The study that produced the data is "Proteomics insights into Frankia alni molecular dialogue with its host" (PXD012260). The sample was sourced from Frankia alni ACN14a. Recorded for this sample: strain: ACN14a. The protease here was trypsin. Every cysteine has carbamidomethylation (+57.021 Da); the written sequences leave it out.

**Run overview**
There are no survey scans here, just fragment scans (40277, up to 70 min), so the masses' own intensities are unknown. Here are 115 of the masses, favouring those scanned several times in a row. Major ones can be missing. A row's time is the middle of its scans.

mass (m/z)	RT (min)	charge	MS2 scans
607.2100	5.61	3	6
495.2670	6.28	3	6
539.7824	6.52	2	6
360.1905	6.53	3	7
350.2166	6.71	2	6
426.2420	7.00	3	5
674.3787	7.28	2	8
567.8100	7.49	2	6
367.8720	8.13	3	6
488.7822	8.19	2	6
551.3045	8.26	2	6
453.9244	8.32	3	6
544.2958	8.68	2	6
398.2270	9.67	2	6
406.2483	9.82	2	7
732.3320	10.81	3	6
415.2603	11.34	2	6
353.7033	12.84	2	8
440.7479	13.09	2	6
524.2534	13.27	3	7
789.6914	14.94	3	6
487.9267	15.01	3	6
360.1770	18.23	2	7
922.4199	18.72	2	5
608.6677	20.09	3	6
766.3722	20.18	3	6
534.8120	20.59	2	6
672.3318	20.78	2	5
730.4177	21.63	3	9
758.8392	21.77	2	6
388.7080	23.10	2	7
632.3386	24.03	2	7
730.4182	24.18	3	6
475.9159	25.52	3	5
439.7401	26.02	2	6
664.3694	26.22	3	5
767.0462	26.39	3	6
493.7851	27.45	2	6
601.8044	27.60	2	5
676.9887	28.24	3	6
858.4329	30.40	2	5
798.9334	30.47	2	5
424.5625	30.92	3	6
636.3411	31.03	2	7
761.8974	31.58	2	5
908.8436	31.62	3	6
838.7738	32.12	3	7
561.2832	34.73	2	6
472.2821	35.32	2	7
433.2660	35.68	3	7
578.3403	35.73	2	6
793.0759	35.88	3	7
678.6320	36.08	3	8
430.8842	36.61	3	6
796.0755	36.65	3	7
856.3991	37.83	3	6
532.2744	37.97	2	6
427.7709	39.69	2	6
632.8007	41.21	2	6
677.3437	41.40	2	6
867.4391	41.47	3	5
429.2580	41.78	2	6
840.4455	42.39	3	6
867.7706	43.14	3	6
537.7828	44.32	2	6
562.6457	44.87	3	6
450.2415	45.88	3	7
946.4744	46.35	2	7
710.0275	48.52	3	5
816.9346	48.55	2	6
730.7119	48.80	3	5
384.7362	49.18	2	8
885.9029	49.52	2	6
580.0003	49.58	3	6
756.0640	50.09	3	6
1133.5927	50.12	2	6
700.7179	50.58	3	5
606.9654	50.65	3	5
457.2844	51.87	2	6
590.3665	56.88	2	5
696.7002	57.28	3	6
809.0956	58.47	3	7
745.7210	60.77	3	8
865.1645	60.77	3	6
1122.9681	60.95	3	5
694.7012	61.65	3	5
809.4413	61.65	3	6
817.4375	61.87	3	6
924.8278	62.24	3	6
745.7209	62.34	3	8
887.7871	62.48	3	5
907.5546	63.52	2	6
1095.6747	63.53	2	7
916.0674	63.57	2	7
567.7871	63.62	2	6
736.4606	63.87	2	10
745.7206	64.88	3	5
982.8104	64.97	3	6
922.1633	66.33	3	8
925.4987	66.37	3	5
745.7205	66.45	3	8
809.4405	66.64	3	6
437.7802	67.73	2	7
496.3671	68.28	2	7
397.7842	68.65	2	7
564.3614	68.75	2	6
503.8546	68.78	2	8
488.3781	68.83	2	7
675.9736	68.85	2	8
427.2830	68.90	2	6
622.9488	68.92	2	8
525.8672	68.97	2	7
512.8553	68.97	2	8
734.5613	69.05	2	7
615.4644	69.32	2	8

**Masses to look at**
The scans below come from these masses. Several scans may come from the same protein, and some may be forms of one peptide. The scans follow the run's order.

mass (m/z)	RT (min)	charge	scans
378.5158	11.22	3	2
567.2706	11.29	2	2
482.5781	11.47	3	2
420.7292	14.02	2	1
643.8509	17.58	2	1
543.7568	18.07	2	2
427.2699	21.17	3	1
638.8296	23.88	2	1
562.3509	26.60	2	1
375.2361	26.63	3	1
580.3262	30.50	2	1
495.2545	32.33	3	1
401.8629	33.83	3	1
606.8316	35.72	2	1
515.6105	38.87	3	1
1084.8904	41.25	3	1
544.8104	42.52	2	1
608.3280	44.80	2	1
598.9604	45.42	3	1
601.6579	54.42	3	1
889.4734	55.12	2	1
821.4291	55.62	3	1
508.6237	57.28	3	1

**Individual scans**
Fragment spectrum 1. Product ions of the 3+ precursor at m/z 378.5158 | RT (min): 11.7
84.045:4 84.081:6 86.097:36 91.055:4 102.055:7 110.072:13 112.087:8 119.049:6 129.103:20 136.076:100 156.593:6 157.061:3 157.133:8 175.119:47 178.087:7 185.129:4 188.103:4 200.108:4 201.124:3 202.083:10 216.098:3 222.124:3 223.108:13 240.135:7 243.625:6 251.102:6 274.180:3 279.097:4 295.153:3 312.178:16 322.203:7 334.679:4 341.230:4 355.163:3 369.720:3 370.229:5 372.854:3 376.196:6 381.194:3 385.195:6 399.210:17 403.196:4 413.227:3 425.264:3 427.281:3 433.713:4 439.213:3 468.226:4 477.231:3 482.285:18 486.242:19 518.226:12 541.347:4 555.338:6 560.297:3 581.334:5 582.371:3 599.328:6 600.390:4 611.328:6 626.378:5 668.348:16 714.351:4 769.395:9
Annotated peaks: imm(Y) at 136.08, y1 at 175.12, imm(L/I) at 86.10, y4 at 482.29, y6 at 668.35, y2 at 312.18, imm(H) at 110.07, a2 at 223.11, int. SN at 202.08, y7 at 769.40, imm(R-NH3) at 112.09, imm(E) at 102.06, y5 at 611.33, y7-H2O(2+) at 376.20, y2(2+) at 156.59, b2 at 251.10, int. NT-CO at 188.10, y8-NH3(2+) at 433.71, imm(E-H2O) at 84.05, y6(2+) at 334.68, y2-NH3 at 295.15, int. NT at 216.10, y3 at 425.26, y9-NH3(2+) at 477.23
Proposed peptides:
#1 YSNTGEGLHR (prob. 0.99)
Source protein: Aminopeptidase N (FRAAL1606, Q0RQB5)

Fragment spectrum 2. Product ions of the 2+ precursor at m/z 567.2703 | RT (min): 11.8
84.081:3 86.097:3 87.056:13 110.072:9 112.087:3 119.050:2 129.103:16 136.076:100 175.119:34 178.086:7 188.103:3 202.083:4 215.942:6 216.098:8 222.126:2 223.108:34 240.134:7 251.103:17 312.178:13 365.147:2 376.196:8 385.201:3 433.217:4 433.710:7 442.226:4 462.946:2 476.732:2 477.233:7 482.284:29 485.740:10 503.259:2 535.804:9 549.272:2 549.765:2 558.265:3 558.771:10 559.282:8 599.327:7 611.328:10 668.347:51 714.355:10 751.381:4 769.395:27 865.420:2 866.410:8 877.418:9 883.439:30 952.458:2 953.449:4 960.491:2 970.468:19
The same neutral mass as scan 1, in a different charge state and at about the same time. Recurring here: that scan's b2, y1, y2, y4, y5, y6 and y7.
Annotated peaks: imm(Y) at 136.08, y6 at 668.35, a2 at 223.11, y1 at 175.12, y8 at 883.44, y4 at 482.28, y7 at 769.40, y9 at 970.47, b2 at 251.10, y2 at 312.18, imm(N) at 87.06, y9(2+) at 485.74, y5 at 611.33, imm(H) at 110.07, int. NT at 216.10, y7-H2O(2+) at 376.20, y8-NH3 at 866.41, y8-NH3(2+) at 433.71, int. SN at 202.08, y8-H2O(2+) at 433.22, y9-NH3 at 953.45, y8(2+) at 442.23, y7-H2O at 751.38, int. NT-CO at 188.10, precursor-H2O(2+) at 558.27, imm(R-NH3) at 112.09, y7(2+) at 385.20, imm(L/I) at 86.10, y8-H2O at 865.42, y9-H2O at 952.46, y9-H2O(2+) at 476.73, b3 at 365.15
Proposed peptides:
#1 YSNTGEGLHR (prob. 0.99)
Source protein: Aminopeptidase N (FRAAL1606, Q0RQB5)

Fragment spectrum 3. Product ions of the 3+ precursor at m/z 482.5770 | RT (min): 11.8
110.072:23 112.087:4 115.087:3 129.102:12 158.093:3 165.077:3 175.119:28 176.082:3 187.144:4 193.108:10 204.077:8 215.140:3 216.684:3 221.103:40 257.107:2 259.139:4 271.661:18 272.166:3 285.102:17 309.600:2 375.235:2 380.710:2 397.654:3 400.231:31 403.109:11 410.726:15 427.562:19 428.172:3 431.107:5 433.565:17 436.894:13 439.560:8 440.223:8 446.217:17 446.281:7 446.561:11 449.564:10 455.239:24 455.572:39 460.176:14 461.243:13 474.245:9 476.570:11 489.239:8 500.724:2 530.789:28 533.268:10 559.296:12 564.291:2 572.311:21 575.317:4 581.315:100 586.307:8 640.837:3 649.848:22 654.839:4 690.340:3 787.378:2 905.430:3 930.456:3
Annotated peaks: y10(2+) at 581.32, b2-CH4SO at 221.10, y9(2+) at 530.79, y1 at 175.12, imm(H) at 110.07, y11(2+) at 649.85, y10-H2O(2+) at 572.31, y11(3+) at 433.57, b2 at 285.10, precursor-CH4SO(3+) at 461.24, precursor-H2O(3+) at 476.57, y8(2+) at 474.25, y2-NH3 at 259.14, imm(R-NH3) at 112.09, y5 at 575.32, y11-H2O(2+) at 640.84, y1-NH3 at 158.09, y8-NH3 at 930.46, y6 at 690.34, b8(2+) at 500.72, y3 at 375.24, a2 at 257.11
Proposed peptides:
#1 M[Oxidation]HTLTRDEAVTR (prob. 0.99)
Source protein: Aminopeptidase N (FRAAL1606, Q0RQB5)

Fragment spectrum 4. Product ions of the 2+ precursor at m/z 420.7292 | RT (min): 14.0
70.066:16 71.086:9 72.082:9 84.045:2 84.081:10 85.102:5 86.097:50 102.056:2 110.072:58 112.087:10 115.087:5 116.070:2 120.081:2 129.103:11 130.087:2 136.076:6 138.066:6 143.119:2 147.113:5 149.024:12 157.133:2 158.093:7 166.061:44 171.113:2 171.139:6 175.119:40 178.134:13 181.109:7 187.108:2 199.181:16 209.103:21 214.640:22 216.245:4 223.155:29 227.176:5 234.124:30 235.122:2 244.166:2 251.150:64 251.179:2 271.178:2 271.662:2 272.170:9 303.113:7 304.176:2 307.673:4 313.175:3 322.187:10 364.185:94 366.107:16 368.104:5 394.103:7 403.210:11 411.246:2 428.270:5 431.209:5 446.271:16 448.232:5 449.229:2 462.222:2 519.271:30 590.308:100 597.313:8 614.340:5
Annotated peaks: y5 at 590.31, y6(2+) at 364.19, b2 at 251.15, imm(H) at 110.07, imm(L/I) at 86.10, y1 at 175.12, y4 at 519.27, a2 at 223.16, int. HA at 209.10, imm(R-NH3) at 112.09, b3 at 322.19, y1-NH3 at 158.09, int. AAC at 303.11, int. HA-CO at 181.11, y3-NH3 at 431.21, y3 at 448.23, y2-NH3 at 271.18, b3-H2O at 304.18
Proposed peptides:
#1 LHAACLR (prob. 0.99)
Source protein: Aminopeptidase N (FRAAL1606, Q0RQB5)

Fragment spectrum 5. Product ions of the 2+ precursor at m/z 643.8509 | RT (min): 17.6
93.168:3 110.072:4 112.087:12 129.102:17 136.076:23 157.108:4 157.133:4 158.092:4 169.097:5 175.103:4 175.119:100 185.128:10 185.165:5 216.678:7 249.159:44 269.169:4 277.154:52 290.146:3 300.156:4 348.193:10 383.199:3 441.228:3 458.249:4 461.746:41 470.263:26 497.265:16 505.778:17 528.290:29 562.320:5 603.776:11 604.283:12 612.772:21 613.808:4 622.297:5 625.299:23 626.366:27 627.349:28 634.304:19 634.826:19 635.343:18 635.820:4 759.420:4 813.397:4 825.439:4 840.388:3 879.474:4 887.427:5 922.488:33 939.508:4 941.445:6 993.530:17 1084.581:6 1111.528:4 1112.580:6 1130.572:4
Annotated peaks: y1 at 175.12, b2 at 277.15, a2 at 249.16, y10-NH3(2+) at 461.75, y10-NH3 at 922.49, y6 at 528.29, y10(2+) at 470.26, imm(Y) at 136.08, precursor-NH3(2+) at 635.34, y11(2+) at 505.78, y11-NH3 at 993.53, y11-NH3(2+) at 497.27, imm(R-NH3) at 112.09, int. LA at 185.13, b3 at 348.19, b12 at 1112.58, y12(2+) at 562.32, int. AP at 169.10, int. LA-CO at 157.13, y9-NH3 at 825.44, y10 at 939.51, b7 at 759.42, y1-H2O at 157.11, y1-NH3 at 158.09
Proposed peptides:
#1 YLAPSARPGAGAR (prob. 0.90)
Source protein: Aminopeptidase N (FRAAL1606, Q0RQB5)

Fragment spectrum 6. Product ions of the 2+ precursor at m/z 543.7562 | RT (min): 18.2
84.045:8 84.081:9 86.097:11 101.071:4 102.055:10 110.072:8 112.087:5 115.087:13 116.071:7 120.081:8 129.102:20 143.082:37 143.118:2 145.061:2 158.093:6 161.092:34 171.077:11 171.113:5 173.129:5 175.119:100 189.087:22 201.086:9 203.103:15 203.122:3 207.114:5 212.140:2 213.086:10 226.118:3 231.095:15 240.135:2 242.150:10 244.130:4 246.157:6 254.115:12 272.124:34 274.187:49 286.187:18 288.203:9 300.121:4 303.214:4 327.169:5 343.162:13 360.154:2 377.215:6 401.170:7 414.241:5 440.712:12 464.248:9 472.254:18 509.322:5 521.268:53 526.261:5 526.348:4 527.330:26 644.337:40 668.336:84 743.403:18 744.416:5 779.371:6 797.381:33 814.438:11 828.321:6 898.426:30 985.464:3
Annotated peaks: y1 at 175.12, y6 at 668.34, y5 at 521.27, b3-H2O at 272.12, a2 at 161.09, y7 at 797.38, y8 at 898.43, b2 at 189.09, int. TT at 203.10, int. TE at 231.10, y8-H2O(2+) at 440.71, b2-H2O at 171.08, imm(E) at 102.06, int. TE-H2O at 213.09, y4 at 464.25, imm(E-H2O) at 84.05, imm(F) at 120.08, b4-H2O at 401.17, y3 at 377.22, y7-H2O at 779.37, y1-NH3 at 158.09, imm(R-NH3) at 112.09, y9 at 985.46, int. GS at 145.06
Proposed peptides:
#1 TSTEFGSTTR (prob. 0.99)
Source protein: Aminopeptidase N (FRAAL1606, Q0RQB5)

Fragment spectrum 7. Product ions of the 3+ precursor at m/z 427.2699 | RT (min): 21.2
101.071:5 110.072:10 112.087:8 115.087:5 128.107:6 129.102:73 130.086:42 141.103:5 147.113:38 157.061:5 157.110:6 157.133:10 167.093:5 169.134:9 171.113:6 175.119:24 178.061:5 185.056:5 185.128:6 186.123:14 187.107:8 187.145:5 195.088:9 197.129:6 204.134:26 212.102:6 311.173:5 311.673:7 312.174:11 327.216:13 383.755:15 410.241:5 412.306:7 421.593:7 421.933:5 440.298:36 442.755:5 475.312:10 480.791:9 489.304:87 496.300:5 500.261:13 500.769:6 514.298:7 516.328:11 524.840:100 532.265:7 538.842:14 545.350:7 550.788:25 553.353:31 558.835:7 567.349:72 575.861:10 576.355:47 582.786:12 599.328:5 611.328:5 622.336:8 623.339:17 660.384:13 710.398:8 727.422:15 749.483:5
Annotated peaks: b9(2+) at 489.30, y1-H2O at 129.10, b11(2+) at 567.35, y1-NH3 at 130.09, y1 at 147.11, b4 at 440.30, y2 at 204.13, y7 at 727.42, b7(2+) at 383.76, y2-H2O at 186.12, b10(2+) at 538.84, b3 at 327.22, int. AL-CO at 157.13, b9-NH3(2+) at 480.79, y2-NH3 at 187.11, imm(R-NH3) at 112.09, y7-NH3 at 710.40, b11-NH3(2+) at 558.84, precursor-NH3(3+) at 421.59, a4 at 412.31, y5 at 514.30, int. PN at 212.10, int. VA at 171.11, int. AL at 185.13, b7-NH3 at 749.48, int. PNV at 311.17
Proposed peptides:
#1 RVALIGRPNVGK (prob. 0.99)
Source protein: GTPase Der (der, Q0RNI4)

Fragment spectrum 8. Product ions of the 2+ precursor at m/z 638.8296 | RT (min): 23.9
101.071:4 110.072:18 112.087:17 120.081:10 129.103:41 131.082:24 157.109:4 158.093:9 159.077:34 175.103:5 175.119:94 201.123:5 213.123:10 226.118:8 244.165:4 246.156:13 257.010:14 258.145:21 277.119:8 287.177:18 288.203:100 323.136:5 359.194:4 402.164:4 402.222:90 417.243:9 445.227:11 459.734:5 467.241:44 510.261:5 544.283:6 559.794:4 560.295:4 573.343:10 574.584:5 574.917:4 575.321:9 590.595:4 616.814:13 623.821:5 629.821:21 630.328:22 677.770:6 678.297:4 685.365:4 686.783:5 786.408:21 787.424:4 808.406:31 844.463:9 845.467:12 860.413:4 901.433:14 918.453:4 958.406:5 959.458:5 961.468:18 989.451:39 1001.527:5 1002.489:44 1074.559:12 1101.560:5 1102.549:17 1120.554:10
Annotated peaks: y2 at 288.20, y1 at 175.12, y6(2+) at 402.22, y8-NH3 at 1002.49, b9 at 989.45, b2 at 159.08, a2 at 131.08, precursor-H2O(2+) 13C at 630.33, b3 at 258.15, y6-NH3 at 786.41, precursor-H2O(2+) at 629.82, imm(R-NH3) at 112.09, b10 at 1102.55, y7-NH3 at 901.43, y4 at 573.34, y3 at 417.24, y1-NH3 at 158.09, y8(2+) at 510.26, y9-NH3 at 1101.56, int. VT at 201.12, y7(2+) at 459.73, y5-NH3 at 685.37, b8 at 860.41, y1-H2O at 157.11, b4 at 359.19, y9(2+) 13C at 560.30, y7 at 918.45, y9(2+) at 559.79
Proposed peptides:
#1 SAVTDTERELR (prob. 0.99)
Source protein: Aminopeptidase N (FRAAL1606, Q0RQB5)

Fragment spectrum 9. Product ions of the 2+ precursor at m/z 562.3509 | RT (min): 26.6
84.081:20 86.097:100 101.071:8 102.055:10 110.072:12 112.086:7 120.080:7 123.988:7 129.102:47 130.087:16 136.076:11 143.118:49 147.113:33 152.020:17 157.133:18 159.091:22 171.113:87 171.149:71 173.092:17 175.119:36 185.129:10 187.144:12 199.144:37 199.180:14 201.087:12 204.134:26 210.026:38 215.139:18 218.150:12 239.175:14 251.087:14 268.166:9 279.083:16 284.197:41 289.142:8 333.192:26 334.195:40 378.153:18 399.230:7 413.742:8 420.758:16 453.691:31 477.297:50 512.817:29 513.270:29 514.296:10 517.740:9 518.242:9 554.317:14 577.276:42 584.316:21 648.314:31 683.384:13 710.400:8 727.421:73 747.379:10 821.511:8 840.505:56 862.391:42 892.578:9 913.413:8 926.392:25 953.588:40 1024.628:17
Relative to scan 7, this peptide measures about 156.10 Da lighter. Shared peaks include that scan's y1, y2, y5 and y7. Shifted by that mass: that scan's b3 to 171.11 (b2 here), b4 to 284.20 (b3 here).
Annotated peaks: imm(L/I) at 86.10, b2 at 171.11, y7 at 727.42, y8 at 840.51, y9(2+) at 477.30, a2 at 143.12, y1-H2O at 129.10, b3 at 284.20, y9 at 953.59, y1 at 147.11, y10(2+) at 512.82, y2 at 204.13, imm(K-NH3) at 84.08, int. AL-CO at 157.13, y10 at 1024.63, y8(2+) at 420.76, y1-NH3 at 130.09, int. AL at 185.13, y5 at 514.30, y7-NH3 at 710.40, imm(R-NH3) at 112.09
Proposed peptides:
#1 VALIGRPNVGK (prob. 0.99)
Source protein: GTPase Der (der, Q0RNI4)

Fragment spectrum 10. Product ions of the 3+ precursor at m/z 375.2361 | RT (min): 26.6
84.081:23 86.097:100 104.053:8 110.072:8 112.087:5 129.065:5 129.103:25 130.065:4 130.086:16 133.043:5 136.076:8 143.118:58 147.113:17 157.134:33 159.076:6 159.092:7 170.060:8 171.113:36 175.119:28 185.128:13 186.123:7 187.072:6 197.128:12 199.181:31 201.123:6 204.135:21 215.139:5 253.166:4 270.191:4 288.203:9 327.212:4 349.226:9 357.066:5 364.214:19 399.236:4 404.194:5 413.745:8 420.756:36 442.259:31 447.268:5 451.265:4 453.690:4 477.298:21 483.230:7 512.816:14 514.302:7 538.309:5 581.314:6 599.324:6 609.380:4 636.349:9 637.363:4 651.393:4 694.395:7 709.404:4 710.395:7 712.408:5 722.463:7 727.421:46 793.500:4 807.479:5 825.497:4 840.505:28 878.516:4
Same neutral mass as scan 9, in a different charge state and at about the same time. Shared peaks include that scan's y1, y2, y5, y7, y8, y8(2+), y9(2+) and y10(2+).
Annotated peaks: imm(L/I) at 86.10, a2 at 143.12, y7 at 727.42, b2 at 171.11, y8(2+) at 420.76, int. AL-CO at 157.13, y8 at 840.51, y1-H2O at 129.10, imm(K-NH3) at 84.08, y2 at 204.14, y9(2+) at 477.30, y7(2+) at 364.21, y1 at 147.11, y1-NH3 at 130.09, y10(2+) at 512.82, int. AL at 185.13, y5 at 514.30, y7-NH3 at 710.40, y2-H2O at 186.12, imm(R-NH3) at 112.09, int. IGR at 327.21, y4-H2O at 399.24
Proposed peptides:
#1 VALIGRPNVGK (prob. 0.99)
Source protein: GTPase Der (der, Q0RNI4)

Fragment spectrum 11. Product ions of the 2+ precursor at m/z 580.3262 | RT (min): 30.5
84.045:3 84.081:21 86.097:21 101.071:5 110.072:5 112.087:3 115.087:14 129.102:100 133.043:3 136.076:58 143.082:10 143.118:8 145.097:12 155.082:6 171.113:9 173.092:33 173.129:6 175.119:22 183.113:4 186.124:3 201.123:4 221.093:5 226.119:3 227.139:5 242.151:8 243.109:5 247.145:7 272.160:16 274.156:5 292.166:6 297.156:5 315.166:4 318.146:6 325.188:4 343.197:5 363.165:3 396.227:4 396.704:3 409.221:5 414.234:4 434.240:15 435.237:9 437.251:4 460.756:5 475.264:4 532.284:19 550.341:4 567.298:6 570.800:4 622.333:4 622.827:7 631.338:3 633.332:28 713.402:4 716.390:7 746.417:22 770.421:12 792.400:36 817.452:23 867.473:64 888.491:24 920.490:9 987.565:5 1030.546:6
Annotated peaks: b2 at 173.09, y7 at 633.33, y10 at 888.49, y9 at 817.45, y8 at 746.42, y1 at 175.12, imm(L/I) at 86.10, y6 at 532.28, b3 at 272.16, a2 at 145.10, int. AVA at 242.15, b2-H2O at 155.08, b4 at 343.20, y11 at 987.57, b5-H2O at 396.23, b4-H2O at 325.19, b5 at 414.23, y5 at 475.26, imm(R-NH3) at 112.09
Proposed peptides:
#1 TAVAALTGTAAGR (prob. 0.99)
Source protein: Aminopeptidase N (FRAAL1606, Q0RQB5)
Apparently also in the isolation window: KYPGYIYVR (2+), giving b2 at 292.17, y3 at 437.25, y5 at 713.40, y6 at 770.42, y7 at 867.47

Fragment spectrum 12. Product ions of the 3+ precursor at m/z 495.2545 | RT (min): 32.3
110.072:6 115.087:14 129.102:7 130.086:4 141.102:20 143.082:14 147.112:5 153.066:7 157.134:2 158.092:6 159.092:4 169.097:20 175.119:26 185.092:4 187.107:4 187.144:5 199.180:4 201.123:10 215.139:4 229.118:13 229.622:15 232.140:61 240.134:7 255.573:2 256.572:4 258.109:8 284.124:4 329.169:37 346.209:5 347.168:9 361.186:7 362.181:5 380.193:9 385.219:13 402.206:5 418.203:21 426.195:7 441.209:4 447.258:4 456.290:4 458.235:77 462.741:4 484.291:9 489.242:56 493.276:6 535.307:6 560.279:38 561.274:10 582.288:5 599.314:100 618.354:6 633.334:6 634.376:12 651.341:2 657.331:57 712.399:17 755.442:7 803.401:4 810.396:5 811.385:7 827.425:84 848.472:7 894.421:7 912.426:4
Annotated peaks: b5 at 599.31, b7 at 827.43, y2 at 232.14, y7 at 657.33, y5 at 489.24, y6 at 560.28, y7(2+) at 329.17, y1 at 175.12, y4 at 418.20, int. PA at 169.10, int. PA-CO at 141.10, b6 at 712.40, int. AA-CO at 115.09, int. AA at 143.08, b3 at 385.22, int. VE at 229.12, int. VE-CO at 201.12, b4 at 484.29, y3 at 347.17, int. AAD at 258.11, int. PAA at 240.13, int. PAAAD at 426.20, y1-NH3 at 158.09, b5-NH3 at 582.29, b7-NH3 at 810.40, int. DPA at 284.12, b8(2+) at 462.74, a4 at 456.29
Proposed peptides:
#1 RVEVDIDPAAADGR (prob. 0.99)
Source protein: Aminopeptidase N (FRAAL1606, Q0RQB5)

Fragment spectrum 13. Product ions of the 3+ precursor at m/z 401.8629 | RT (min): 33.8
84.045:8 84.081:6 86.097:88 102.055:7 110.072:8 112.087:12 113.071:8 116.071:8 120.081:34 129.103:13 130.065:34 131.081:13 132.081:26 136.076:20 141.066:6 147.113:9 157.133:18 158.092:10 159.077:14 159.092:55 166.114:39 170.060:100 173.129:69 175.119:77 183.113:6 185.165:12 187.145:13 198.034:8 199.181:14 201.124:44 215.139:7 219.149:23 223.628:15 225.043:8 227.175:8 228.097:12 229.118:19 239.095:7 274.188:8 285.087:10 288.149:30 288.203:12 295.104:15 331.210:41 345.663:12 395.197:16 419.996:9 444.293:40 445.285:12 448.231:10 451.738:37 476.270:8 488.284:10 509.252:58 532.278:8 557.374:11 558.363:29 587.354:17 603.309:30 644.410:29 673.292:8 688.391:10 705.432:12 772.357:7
Annotated peaks: imm(L/I) at 86.10, y1 at 175.12, y8(2+) at 509.25, imm(W) at 159.09, y2(2+) at 166.11, y7(2+) at 451.74, y4(2+) at 288.15, y6(2+) at 395.20, y3(2+) at 223.63, imm(R-NH3) at 112.09, y5(2+) at 345.66, y1-NH3 at 158.09, y5-NH3 at 673.29, imm(E-H2O) at 84.05, imm(E) at 102.06, y6-NH3 at 772.36
Proposed peptides:
#1 WDLVDEDRR (prob. 0.99)
Source protein: GTPase Der (der, Q0RNI4)

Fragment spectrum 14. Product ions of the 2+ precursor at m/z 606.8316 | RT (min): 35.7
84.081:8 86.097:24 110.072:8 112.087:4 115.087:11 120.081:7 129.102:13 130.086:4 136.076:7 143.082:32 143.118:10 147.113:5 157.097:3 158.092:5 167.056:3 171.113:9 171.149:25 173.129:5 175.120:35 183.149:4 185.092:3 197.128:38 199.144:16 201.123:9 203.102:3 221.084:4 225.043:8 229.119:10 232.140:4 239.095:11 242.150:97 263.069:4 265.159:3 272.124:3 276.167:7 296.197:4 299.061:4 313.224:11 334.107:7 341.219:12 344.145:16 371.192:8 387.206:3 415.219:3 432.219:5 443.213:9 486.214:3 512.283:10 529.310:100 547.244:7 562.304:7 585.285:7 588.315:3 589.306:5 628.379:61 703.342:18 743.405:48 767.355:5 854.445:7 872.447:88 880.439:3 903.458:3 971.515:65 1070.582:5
Annotated peaks: y5 at 529.31, b3 at 242.15, y8 at 872.45, y9 at 971.52, y6 at 628.38, y7 at 743.41, int. VP at 197.13, y1 at 175.12, b2 at 143.08, int. VV-CO at 171.15, int. VED at 344.15, int. VV at 199.14, int. GV-CO at 129.10, b4 at 341.22, a4 at 313.22, a2 at 115.09, int. VE at 229.12, y5-NH3 at 512.28, int. AV-CO at 143.12, int. AV at 171.11, int. VVED at 443.21, int. VT at 201.12, b6 at 585.29, y2 at 276.17, y11-H2O(2+) at 562.30, y8-H2O at 854.45, y10 at 1070.58, y1-NH3 at 158.09, int. VT-CO at 173.13, imm(R-NH3) at 112.09, int. GV at 157.10
Proposed peptides:
#1 AAVVEDVPGVTR (prob. 0.99)
Source protein: GTPase Der (der, Q0RNI4)

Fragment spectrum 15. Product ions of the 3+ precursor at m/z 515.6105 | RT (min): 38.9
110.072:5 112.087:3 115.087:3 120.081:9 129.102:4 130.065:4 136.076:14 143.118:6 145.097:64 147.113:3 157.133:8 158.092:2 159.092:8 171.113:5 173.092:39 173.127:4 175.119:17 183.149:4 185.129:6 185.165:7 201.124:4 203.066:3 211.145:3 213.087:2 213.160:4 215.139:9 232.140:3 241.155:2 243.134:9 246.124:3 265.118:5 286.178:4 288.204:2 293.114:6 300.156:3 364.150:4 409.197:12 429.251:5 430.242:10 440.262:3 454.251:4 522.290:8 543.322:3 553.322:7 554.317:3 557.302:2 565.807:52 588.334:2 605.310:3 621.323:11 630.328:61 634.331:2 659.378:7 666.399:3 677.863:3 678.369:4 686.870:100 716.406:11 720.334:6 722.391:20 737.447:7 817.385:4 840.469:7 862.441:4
Annotated peaks: y12(2+) at 686.87, a2 at 145.10, y11(2+) at 630.33, y10(2+) at 565.81, b2 at 173.09, y13(2+) at 722.39, y1 at 175.12, y11-H2O(2+) at 621.32, y4 at 430.24, int. LE-CO at 215.14, int. LE at 243.13, y9(2+) at 522.29, int. AL-CO at 157.13, imm(W) at 159.09, y8-NH3 at 840.47, int. AL at 185.13, y8(2+) at 429.25, y12-H2O(2+) 13C at 678.37, int. IP-CO at 183.15, b3 at 286.18, int. IP at 211.15, y12-H2O(2+) at 677.86, y5 at 543.32, imm(R-NH3) at 112.09, y2 at 232.14, y1-NH3 at 158.09
Proposed peptides:
#1 TALESWGTRIPTGR (prob. 0.99)
Source protein: GTPase Der (der, Q0RNI4)

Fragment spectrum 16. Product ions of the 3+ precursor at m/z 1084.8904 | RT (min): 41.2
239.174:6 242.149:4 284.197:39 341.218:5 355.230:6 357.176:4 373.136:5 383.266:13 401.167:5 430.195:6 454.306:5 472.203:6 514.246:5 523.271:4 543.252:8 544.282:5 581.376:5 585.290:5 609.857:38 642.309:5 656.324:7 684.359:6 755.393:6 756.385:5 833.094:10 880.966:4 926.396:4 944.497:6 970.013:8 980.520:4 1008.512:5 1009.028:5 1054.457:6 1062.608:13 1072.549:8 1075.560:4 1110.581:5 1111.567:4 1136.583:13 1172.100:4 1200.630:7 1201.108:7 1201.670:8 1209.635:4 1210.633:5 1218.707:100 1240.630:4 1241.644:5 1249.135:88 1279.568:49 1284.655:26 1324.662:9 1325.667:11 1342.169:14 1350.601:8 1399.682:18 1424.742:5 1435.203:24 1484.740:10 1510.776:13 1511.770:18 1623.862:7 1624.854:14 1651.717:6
Annotated peaks: none made
Proposed peptides: no confident match

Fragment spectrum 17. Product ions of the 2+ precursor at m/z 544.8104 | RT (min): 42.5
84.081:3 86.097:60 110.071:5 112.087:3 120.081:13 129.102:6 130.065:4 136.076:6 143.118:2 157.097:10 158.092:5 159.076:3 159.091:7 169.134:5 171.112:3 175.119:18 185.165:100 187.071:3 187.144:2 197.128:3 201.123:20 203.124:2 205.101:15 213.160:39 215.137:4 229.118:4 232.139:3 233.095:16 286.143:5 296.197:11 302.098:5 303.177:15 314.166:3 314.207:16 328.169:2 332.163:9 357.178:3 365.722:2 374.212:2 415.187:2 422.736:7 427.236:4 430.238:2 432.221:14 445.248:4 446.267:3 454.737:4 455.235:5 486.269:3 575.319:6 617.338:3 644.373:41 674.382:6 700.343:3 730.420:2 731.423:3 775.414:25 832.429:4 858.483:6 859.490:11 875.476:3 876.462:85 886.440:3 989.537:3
Annotated peaks: a2 at 185.17, y8 at 876.46, imm(L/I) at 86.10, y6 at 644.37, b2 at 213.16, y7 at 775.41, y1 at 175.12, int. TM at 233.10, b3 at 314.21, int. TM-CO at 205.10, y3 at 303.18, y4 at 432.22, b3-H2O at 296.20, int. TMV at 332.16, y1-NH3 at 158.09, b4 at 445.25, int. IT at 215.14, b4-H2O at 427.24, imm(R-NH3) at 112.09, y9-H2O(2+) at 486.27, y2 at 232.14, int. IT-H2O at 197.13, y9 at 989.54, int. IT-CO at 187.14
Proposed peptides:
#1 VITMVIEAGR (prob. 0.99)
Source protein: GTPase Der (der, Q0RNI4)

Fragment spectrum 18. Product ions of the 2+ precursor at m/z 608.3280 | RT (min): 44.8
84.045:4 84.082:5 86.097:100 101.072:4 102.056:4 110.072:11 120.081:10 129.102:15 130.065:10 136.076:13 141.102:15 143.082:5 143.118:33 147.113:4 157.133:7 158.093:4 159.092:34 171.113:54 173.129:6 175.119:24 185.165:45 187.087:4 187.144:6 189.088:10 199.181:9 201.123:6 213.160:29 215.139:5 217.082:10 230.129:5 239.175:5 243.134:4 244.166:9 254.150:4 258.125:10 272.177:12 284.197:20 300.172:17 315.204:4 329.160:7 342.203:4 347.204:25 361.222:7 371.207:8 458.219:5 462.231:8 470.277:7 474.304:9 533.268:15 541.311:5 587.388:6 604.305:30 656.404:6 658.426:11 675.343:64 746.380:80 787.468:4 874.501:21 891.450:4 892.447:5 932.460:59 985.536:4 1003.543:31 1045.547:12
Annotated peaks: imm(L/I) at 86.10, y8 at 746.38, y7 at 675.34, y9 at 932.46, b2 at 171.11, int. VI-CO at 185.17, imm(W) at 159.09, a2 at 143.12, y6 at 604.31, int. VI at 213.16, y3 at 347.20, y1 at 175.12, b3 at 284.20, int. IW at 300.17, y5 at 533.27, y10 at 1045.55, int. IW-CO at 272.18, int. WA at 258.13, y4 at 462.23, int. IWA at 371.21, int. WAA at 329.16, b4 at 470.28, int. WA-CO at 230.13, b5 at 541.31, int. AA at 143.08, y9-NH3(2+) at 458.22, y1-NH3 at 158.09
Proposed peptides:
#1 AVIWAAAADATR (prob. 0.99)
Source protein: Aminopeptidase N (FRAAL1606, Q0RQB5)

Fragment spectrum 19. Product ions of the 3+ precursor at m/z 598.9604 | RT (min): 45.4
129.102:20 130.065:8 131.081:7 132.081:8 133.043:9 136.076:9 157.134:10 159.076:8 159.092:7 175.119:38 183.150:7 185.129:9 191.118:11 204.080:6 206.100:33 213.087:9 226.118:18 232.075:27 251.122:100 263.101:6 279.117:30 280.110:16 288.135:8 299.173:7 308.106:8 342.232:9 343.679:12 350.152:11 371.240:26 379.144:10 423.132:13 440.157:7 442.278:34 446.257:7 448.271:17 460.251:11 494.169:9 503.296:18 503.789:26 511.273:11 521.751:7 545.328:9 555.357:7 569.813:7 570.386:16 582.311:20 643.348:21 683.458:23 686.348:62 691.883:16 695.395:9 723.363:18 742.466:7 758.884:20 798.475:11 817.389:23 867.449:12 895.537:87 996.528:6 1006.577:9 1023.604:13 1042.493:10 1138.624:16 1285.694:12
Annotated peaks: a2 at 251.12, y8 at 895.54, y1 at 175.12, y4 at 442.28, b2 at 279.12, int. AC at 232.08, y3 at 371.24, y9-NH3(2+) at 503.79, y6 at 683.46, y11(2+) at 643.35, y13(2+) at 758.88, y12(2+) at 723.36, y9-H2O(2+) at 503.30, int. QP at 226.12, y8(2+) at 448.27, y10 at 1138.62, int. CF-CO at 280.11, int. CFD at 423.13, y9 at 1023.60, y11 at 1285.69, b3 at 350.15, y7 at 798.48, int. FAC at 379.14, y9-NH3 at 1006.58, int. PD at 213.09, y6(2+) at 342.23, imm(C(cam)) at 133.04, int. ACFD at 494.17, int. CF at 308.11, y10(2+) at 569.81, int. AC-CO at 204.08, int. FD at 263.10
Proposed peptides:
#1 MFACFDQPDLKAPVR (prob. 0.99)
Source protein: Aminopeptidase N (FRAAL1606, Q0RQB5)
Apparently also in the isolation window: SAINAIANPQMPEVGER (3+), giving b2 at 159.08, y4 at 460.25, y6 at 686.35, y7 at 817.39, y9 at 1042.49

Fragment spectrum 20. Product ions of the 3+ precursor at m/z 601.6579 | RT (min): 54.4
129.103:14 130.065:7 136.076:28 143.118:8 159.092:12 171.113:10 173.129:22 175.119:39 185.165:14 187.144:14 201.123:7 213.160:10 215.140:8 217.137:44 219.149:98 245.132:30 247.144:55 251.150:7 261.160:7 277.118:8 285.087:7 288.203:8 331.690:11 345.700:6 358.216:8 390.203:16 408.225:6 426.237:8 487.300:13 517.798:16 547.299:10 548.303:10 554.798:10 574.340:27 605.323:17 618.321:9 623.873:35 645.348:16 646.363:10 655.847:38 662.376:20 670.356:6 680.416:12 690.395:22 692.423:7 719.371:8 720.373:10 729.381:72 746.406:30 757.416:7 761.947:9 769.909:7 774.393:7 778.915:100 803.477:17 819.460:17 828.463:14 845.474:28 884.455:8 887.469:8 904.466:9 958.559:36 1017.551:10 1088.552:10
Annotated peaks: y13(2+) at 778.92, a2 at 219.15, y12(2+) at 729.38, b2 at 247.14, y1 at 175.12, y11(2+) at 655.85, imm(Y) at 136.08, y5 at 662.38, y10(2+) at 605.32, int. FLE at 390.20, y5-NH3 at 645.35, y5(2+) at 331.69, y9(2+) at 554.80, y12-H2O(2+) at 720.37, y7-NH3 at 887.47, int. FL at 261.16, y13-H2O(2+) at 769.91, y6-NH3 at 774.39
Proposed peptides:
#1 FVVFTTGFLEPAYRR (prob. 0.99)
Source protein: GTPase Der (der, Q0RNI4)

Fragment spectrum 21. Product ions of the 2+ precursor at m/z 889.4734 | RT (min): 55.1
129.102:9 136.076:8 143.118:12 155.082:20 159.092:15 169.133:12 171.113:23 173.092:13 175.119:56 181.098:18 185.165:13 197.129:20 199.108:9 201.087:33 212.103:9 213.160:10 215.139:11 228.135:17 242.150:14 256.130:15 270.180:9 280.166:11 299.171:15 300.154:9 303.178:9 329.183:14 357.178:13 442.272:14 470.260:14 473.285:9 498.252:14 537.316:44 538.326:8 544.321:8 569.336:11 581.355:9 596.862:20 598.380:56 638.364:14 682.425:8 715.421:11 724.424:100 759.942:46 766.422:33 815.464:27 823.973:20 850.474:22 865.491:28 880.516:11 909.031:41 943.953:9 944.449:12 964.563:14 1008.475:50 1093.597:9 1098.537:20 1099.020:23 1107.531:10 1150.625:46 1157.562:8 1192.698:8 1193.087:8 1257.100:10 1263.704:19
Annotated peaks: y1 at 175.12, y12 at 1150.63, y5 at 537.32, y8 at 766.42, y9 at 865.49, y13 at 1263.70, b2 at 228.14, imm(W) at 159.09, y10 at 964.56, b3 at 329.18, y6 at 638.36, y11 at 1093.60, int. LGE at 300.15
Proposed peptides:
#1 LNTWLGEVVGATPPPAR (prob. 0.90)
Source protein: GTPase Der (der, Q0RNI4)

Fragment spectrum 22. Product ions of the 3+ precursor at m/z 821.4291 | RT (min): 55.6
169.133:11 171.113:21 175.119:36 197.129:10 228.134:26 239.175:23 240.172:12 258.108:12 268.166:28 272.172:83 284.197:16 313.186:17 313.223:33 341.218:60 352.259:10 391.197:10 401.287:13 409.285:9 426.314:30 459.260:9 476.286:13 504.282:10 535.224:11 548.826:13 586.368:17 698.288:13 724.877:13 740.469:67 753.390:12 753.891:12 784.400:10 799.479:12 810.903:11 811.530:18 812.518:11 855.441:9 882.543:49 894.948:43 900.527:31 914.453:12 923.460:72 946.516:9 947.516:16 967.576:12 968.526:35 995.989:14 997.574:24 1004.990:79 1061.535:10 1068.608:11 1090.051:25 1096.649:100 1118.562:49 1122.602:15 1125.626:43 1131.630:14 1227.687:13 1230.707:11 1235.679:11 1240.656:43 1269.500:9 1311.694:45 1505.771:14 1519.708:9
Annotated peaks: y20(2+) at 1004.99, y19(2+) at 923.46, y6 at 740.47, b4 at 341.22, y8 at 882.54, y13 at 1311.69, y18(2+) at 894.95, y12 at 1240.66, y11 at 1125.63, y1 at 175.12, a4 at 313.22, int. GIG at 228.13, y22(2+) at 1090.05, y9 at 997.57, b2 at 171.11, b3 at 284.20, y15 at 1505.77, y20-H2O(2+) at 995.99, y14(2+) at 724.88, y3 at 401.29, y19-H2O(2+) at 914.45, y15(2+) 13C at 753.89, int. ADA at 258.11, y15(2+) at 753.39, y10 at 1068.61, y16(2+) at 810.90, y21(2+) at 1061.54, int. GIYG at 391.20
Proposed peptides:
#1 LGIGIYGPADGHADGADAAPIELLR (prob. 0.99)
Source protein: Aminopeptidase N (FRAAL1606, Q0RQB5)
Apparently also in the isolation window: ALGCDKPIIPGIMPVTNVAQIVR (3+), giving y5 at 586.37, y7 at 799.48, b8 at 855.44, y8 at 900.53, b9 at 968.53, y10 at 1096.65, b11 at 1122.60, y11 at 1227.69, b12 at 1235.68

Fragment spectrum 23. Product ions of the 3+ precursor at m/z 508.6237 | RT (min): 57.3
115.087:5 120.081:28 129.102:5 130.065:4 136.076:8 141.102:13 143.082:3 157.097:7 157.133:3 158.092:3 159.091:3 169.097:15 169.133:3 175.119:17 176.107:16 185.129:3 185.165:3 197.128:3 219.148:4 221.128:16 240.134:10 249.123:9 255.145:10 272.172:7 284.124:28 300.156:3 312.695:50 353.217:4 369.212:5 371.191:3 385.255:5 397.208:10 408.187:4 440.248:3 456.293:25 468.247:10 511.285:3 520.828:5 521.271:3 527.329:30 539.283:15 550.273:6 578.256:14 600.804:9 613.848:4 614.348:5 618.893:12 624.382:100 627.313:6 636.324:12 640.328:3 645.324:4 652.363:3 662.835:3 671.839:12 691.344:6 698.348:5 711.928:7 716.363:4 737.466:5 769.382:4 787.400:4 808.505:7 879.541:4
Annotated peaks: y6 at 624.38, y6(2+) at 312.70, y5 at 527.33, imm(F) at 120.08, int. PAD at 284.12, y4 at 456.29, y1 at 175.12, a2 at 221.13, int. PA at 169.10, int. PADLAA at 539.28, int. PA-CO at 141.10, int. PADL at 397.21, int. PADLA at 468.25, y2-NH3 at 255.15, int. PAA at 240.13, b2 at 249.12, y8 at 808.51, y2 at 272.17, b6-H2O at 627.31, b7-H2O at 698.35, int. AA-CO at 115.09, y7 at 737.47, y3 at 385.26, b8-H2O at 769.38, y9 at 879.54, b7 at 716.36, int. AALP at 353.22, b6 at 645.32, b8 at 787.40, int. ADLA at 371.19, int. LA-CO at 157.13, y1-NH3 at 158.09, int. AA at 143.08, int. LA at 185.13, int. ADL at 300.16
Proposed peptides:
#1 FTPADLAALPAALPR (prob. 0.99)
Source protein: Aminopeptidase N (FRAAL1606, Q0RQB5)

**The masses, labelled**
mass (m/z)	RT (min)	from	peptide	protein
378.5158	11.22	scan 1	YSNTGEGLHR	Aminopeptidase N (Q0RQB5)
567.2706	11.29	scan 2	YSNTGEGLHR	Aminopeptidase N (Q0RQB5)
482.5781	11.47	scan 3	M[Oxidation]HTLTRDEAVTR	Aminopeptidase N (Q0RQB5)
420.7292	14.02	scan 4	LHAACLR	Aminopeptidase N (Q0RQB5)
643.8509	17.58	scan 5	YLAPSARPGAGAR	Aminopeptidase N (Q0RQB5)
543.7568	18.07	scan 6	TSTEFGSTTR	Aminopeptidase N (Q0RQB5)
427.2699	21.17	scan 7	RVALIGRPNVGK	der
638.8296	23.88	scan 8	SAVTDTERELR	Aminopeptidase N (Q0RQB5)
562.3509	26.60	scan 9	VALIGRPNVGK	der
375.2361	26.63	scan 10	VALIGRPNVGK	der
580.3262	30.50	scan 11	TAVAALTGTAAGR	Aminopeptidase N (Q0RQB5)
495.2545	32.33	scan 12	RVEVDIDPAAADGR	Aminopeptidase N (Q0RQB5)
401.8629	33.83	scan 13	WDLVDEDRR	der
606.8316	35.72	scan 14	AAVVEDVPGVTR	der
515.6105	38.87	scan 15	TALESWGTRIPTGR	der
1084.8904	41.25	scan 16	unknown	-
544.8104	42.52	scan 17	VITMVIEAGR	der
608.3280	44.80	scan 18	AVIWAAAADATR	Aminopeptidase N (Q0RQB5)
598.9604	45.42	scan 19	MFACFDQPDLKAPVR	Aminopeptidase N (Q0RQB5)
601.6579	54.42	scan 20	FVVFTTGFLEPAYRR	der
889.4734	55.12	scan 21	LNTWLGEVVGATPPPAR	der
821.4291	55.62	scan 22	LGIGIYGPADGHADGADAAPIELLR	Aminopeptidase N (Q0RQB5)
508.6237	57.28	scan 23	FTPADLAALPAALPR	Aminopeptidase N (Q0RQB5)

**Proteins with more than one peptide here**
- Scans 1, 2, 3, 4, 5, 6, 8, 11, 12, 18, 19, 22 and 23: 12 peptides of Aminopeptidase N (FRAAL1606, Q0RQB5). These scans cover residues 1-12, 32-41, 120-129, 152-166, 295-305, 499-550, 566-580, 588-599 and 640-659 of its 869 residues.
- Scans 7, 9, 10, 13, 14, 15, 17, 20 and 21: 8 peptides of GTPase Der (der, Q0RNI4). These scans cover residues 86-97, 237-248, 338-347, 356-364, 403-433 and 453-467 of its 502 residues.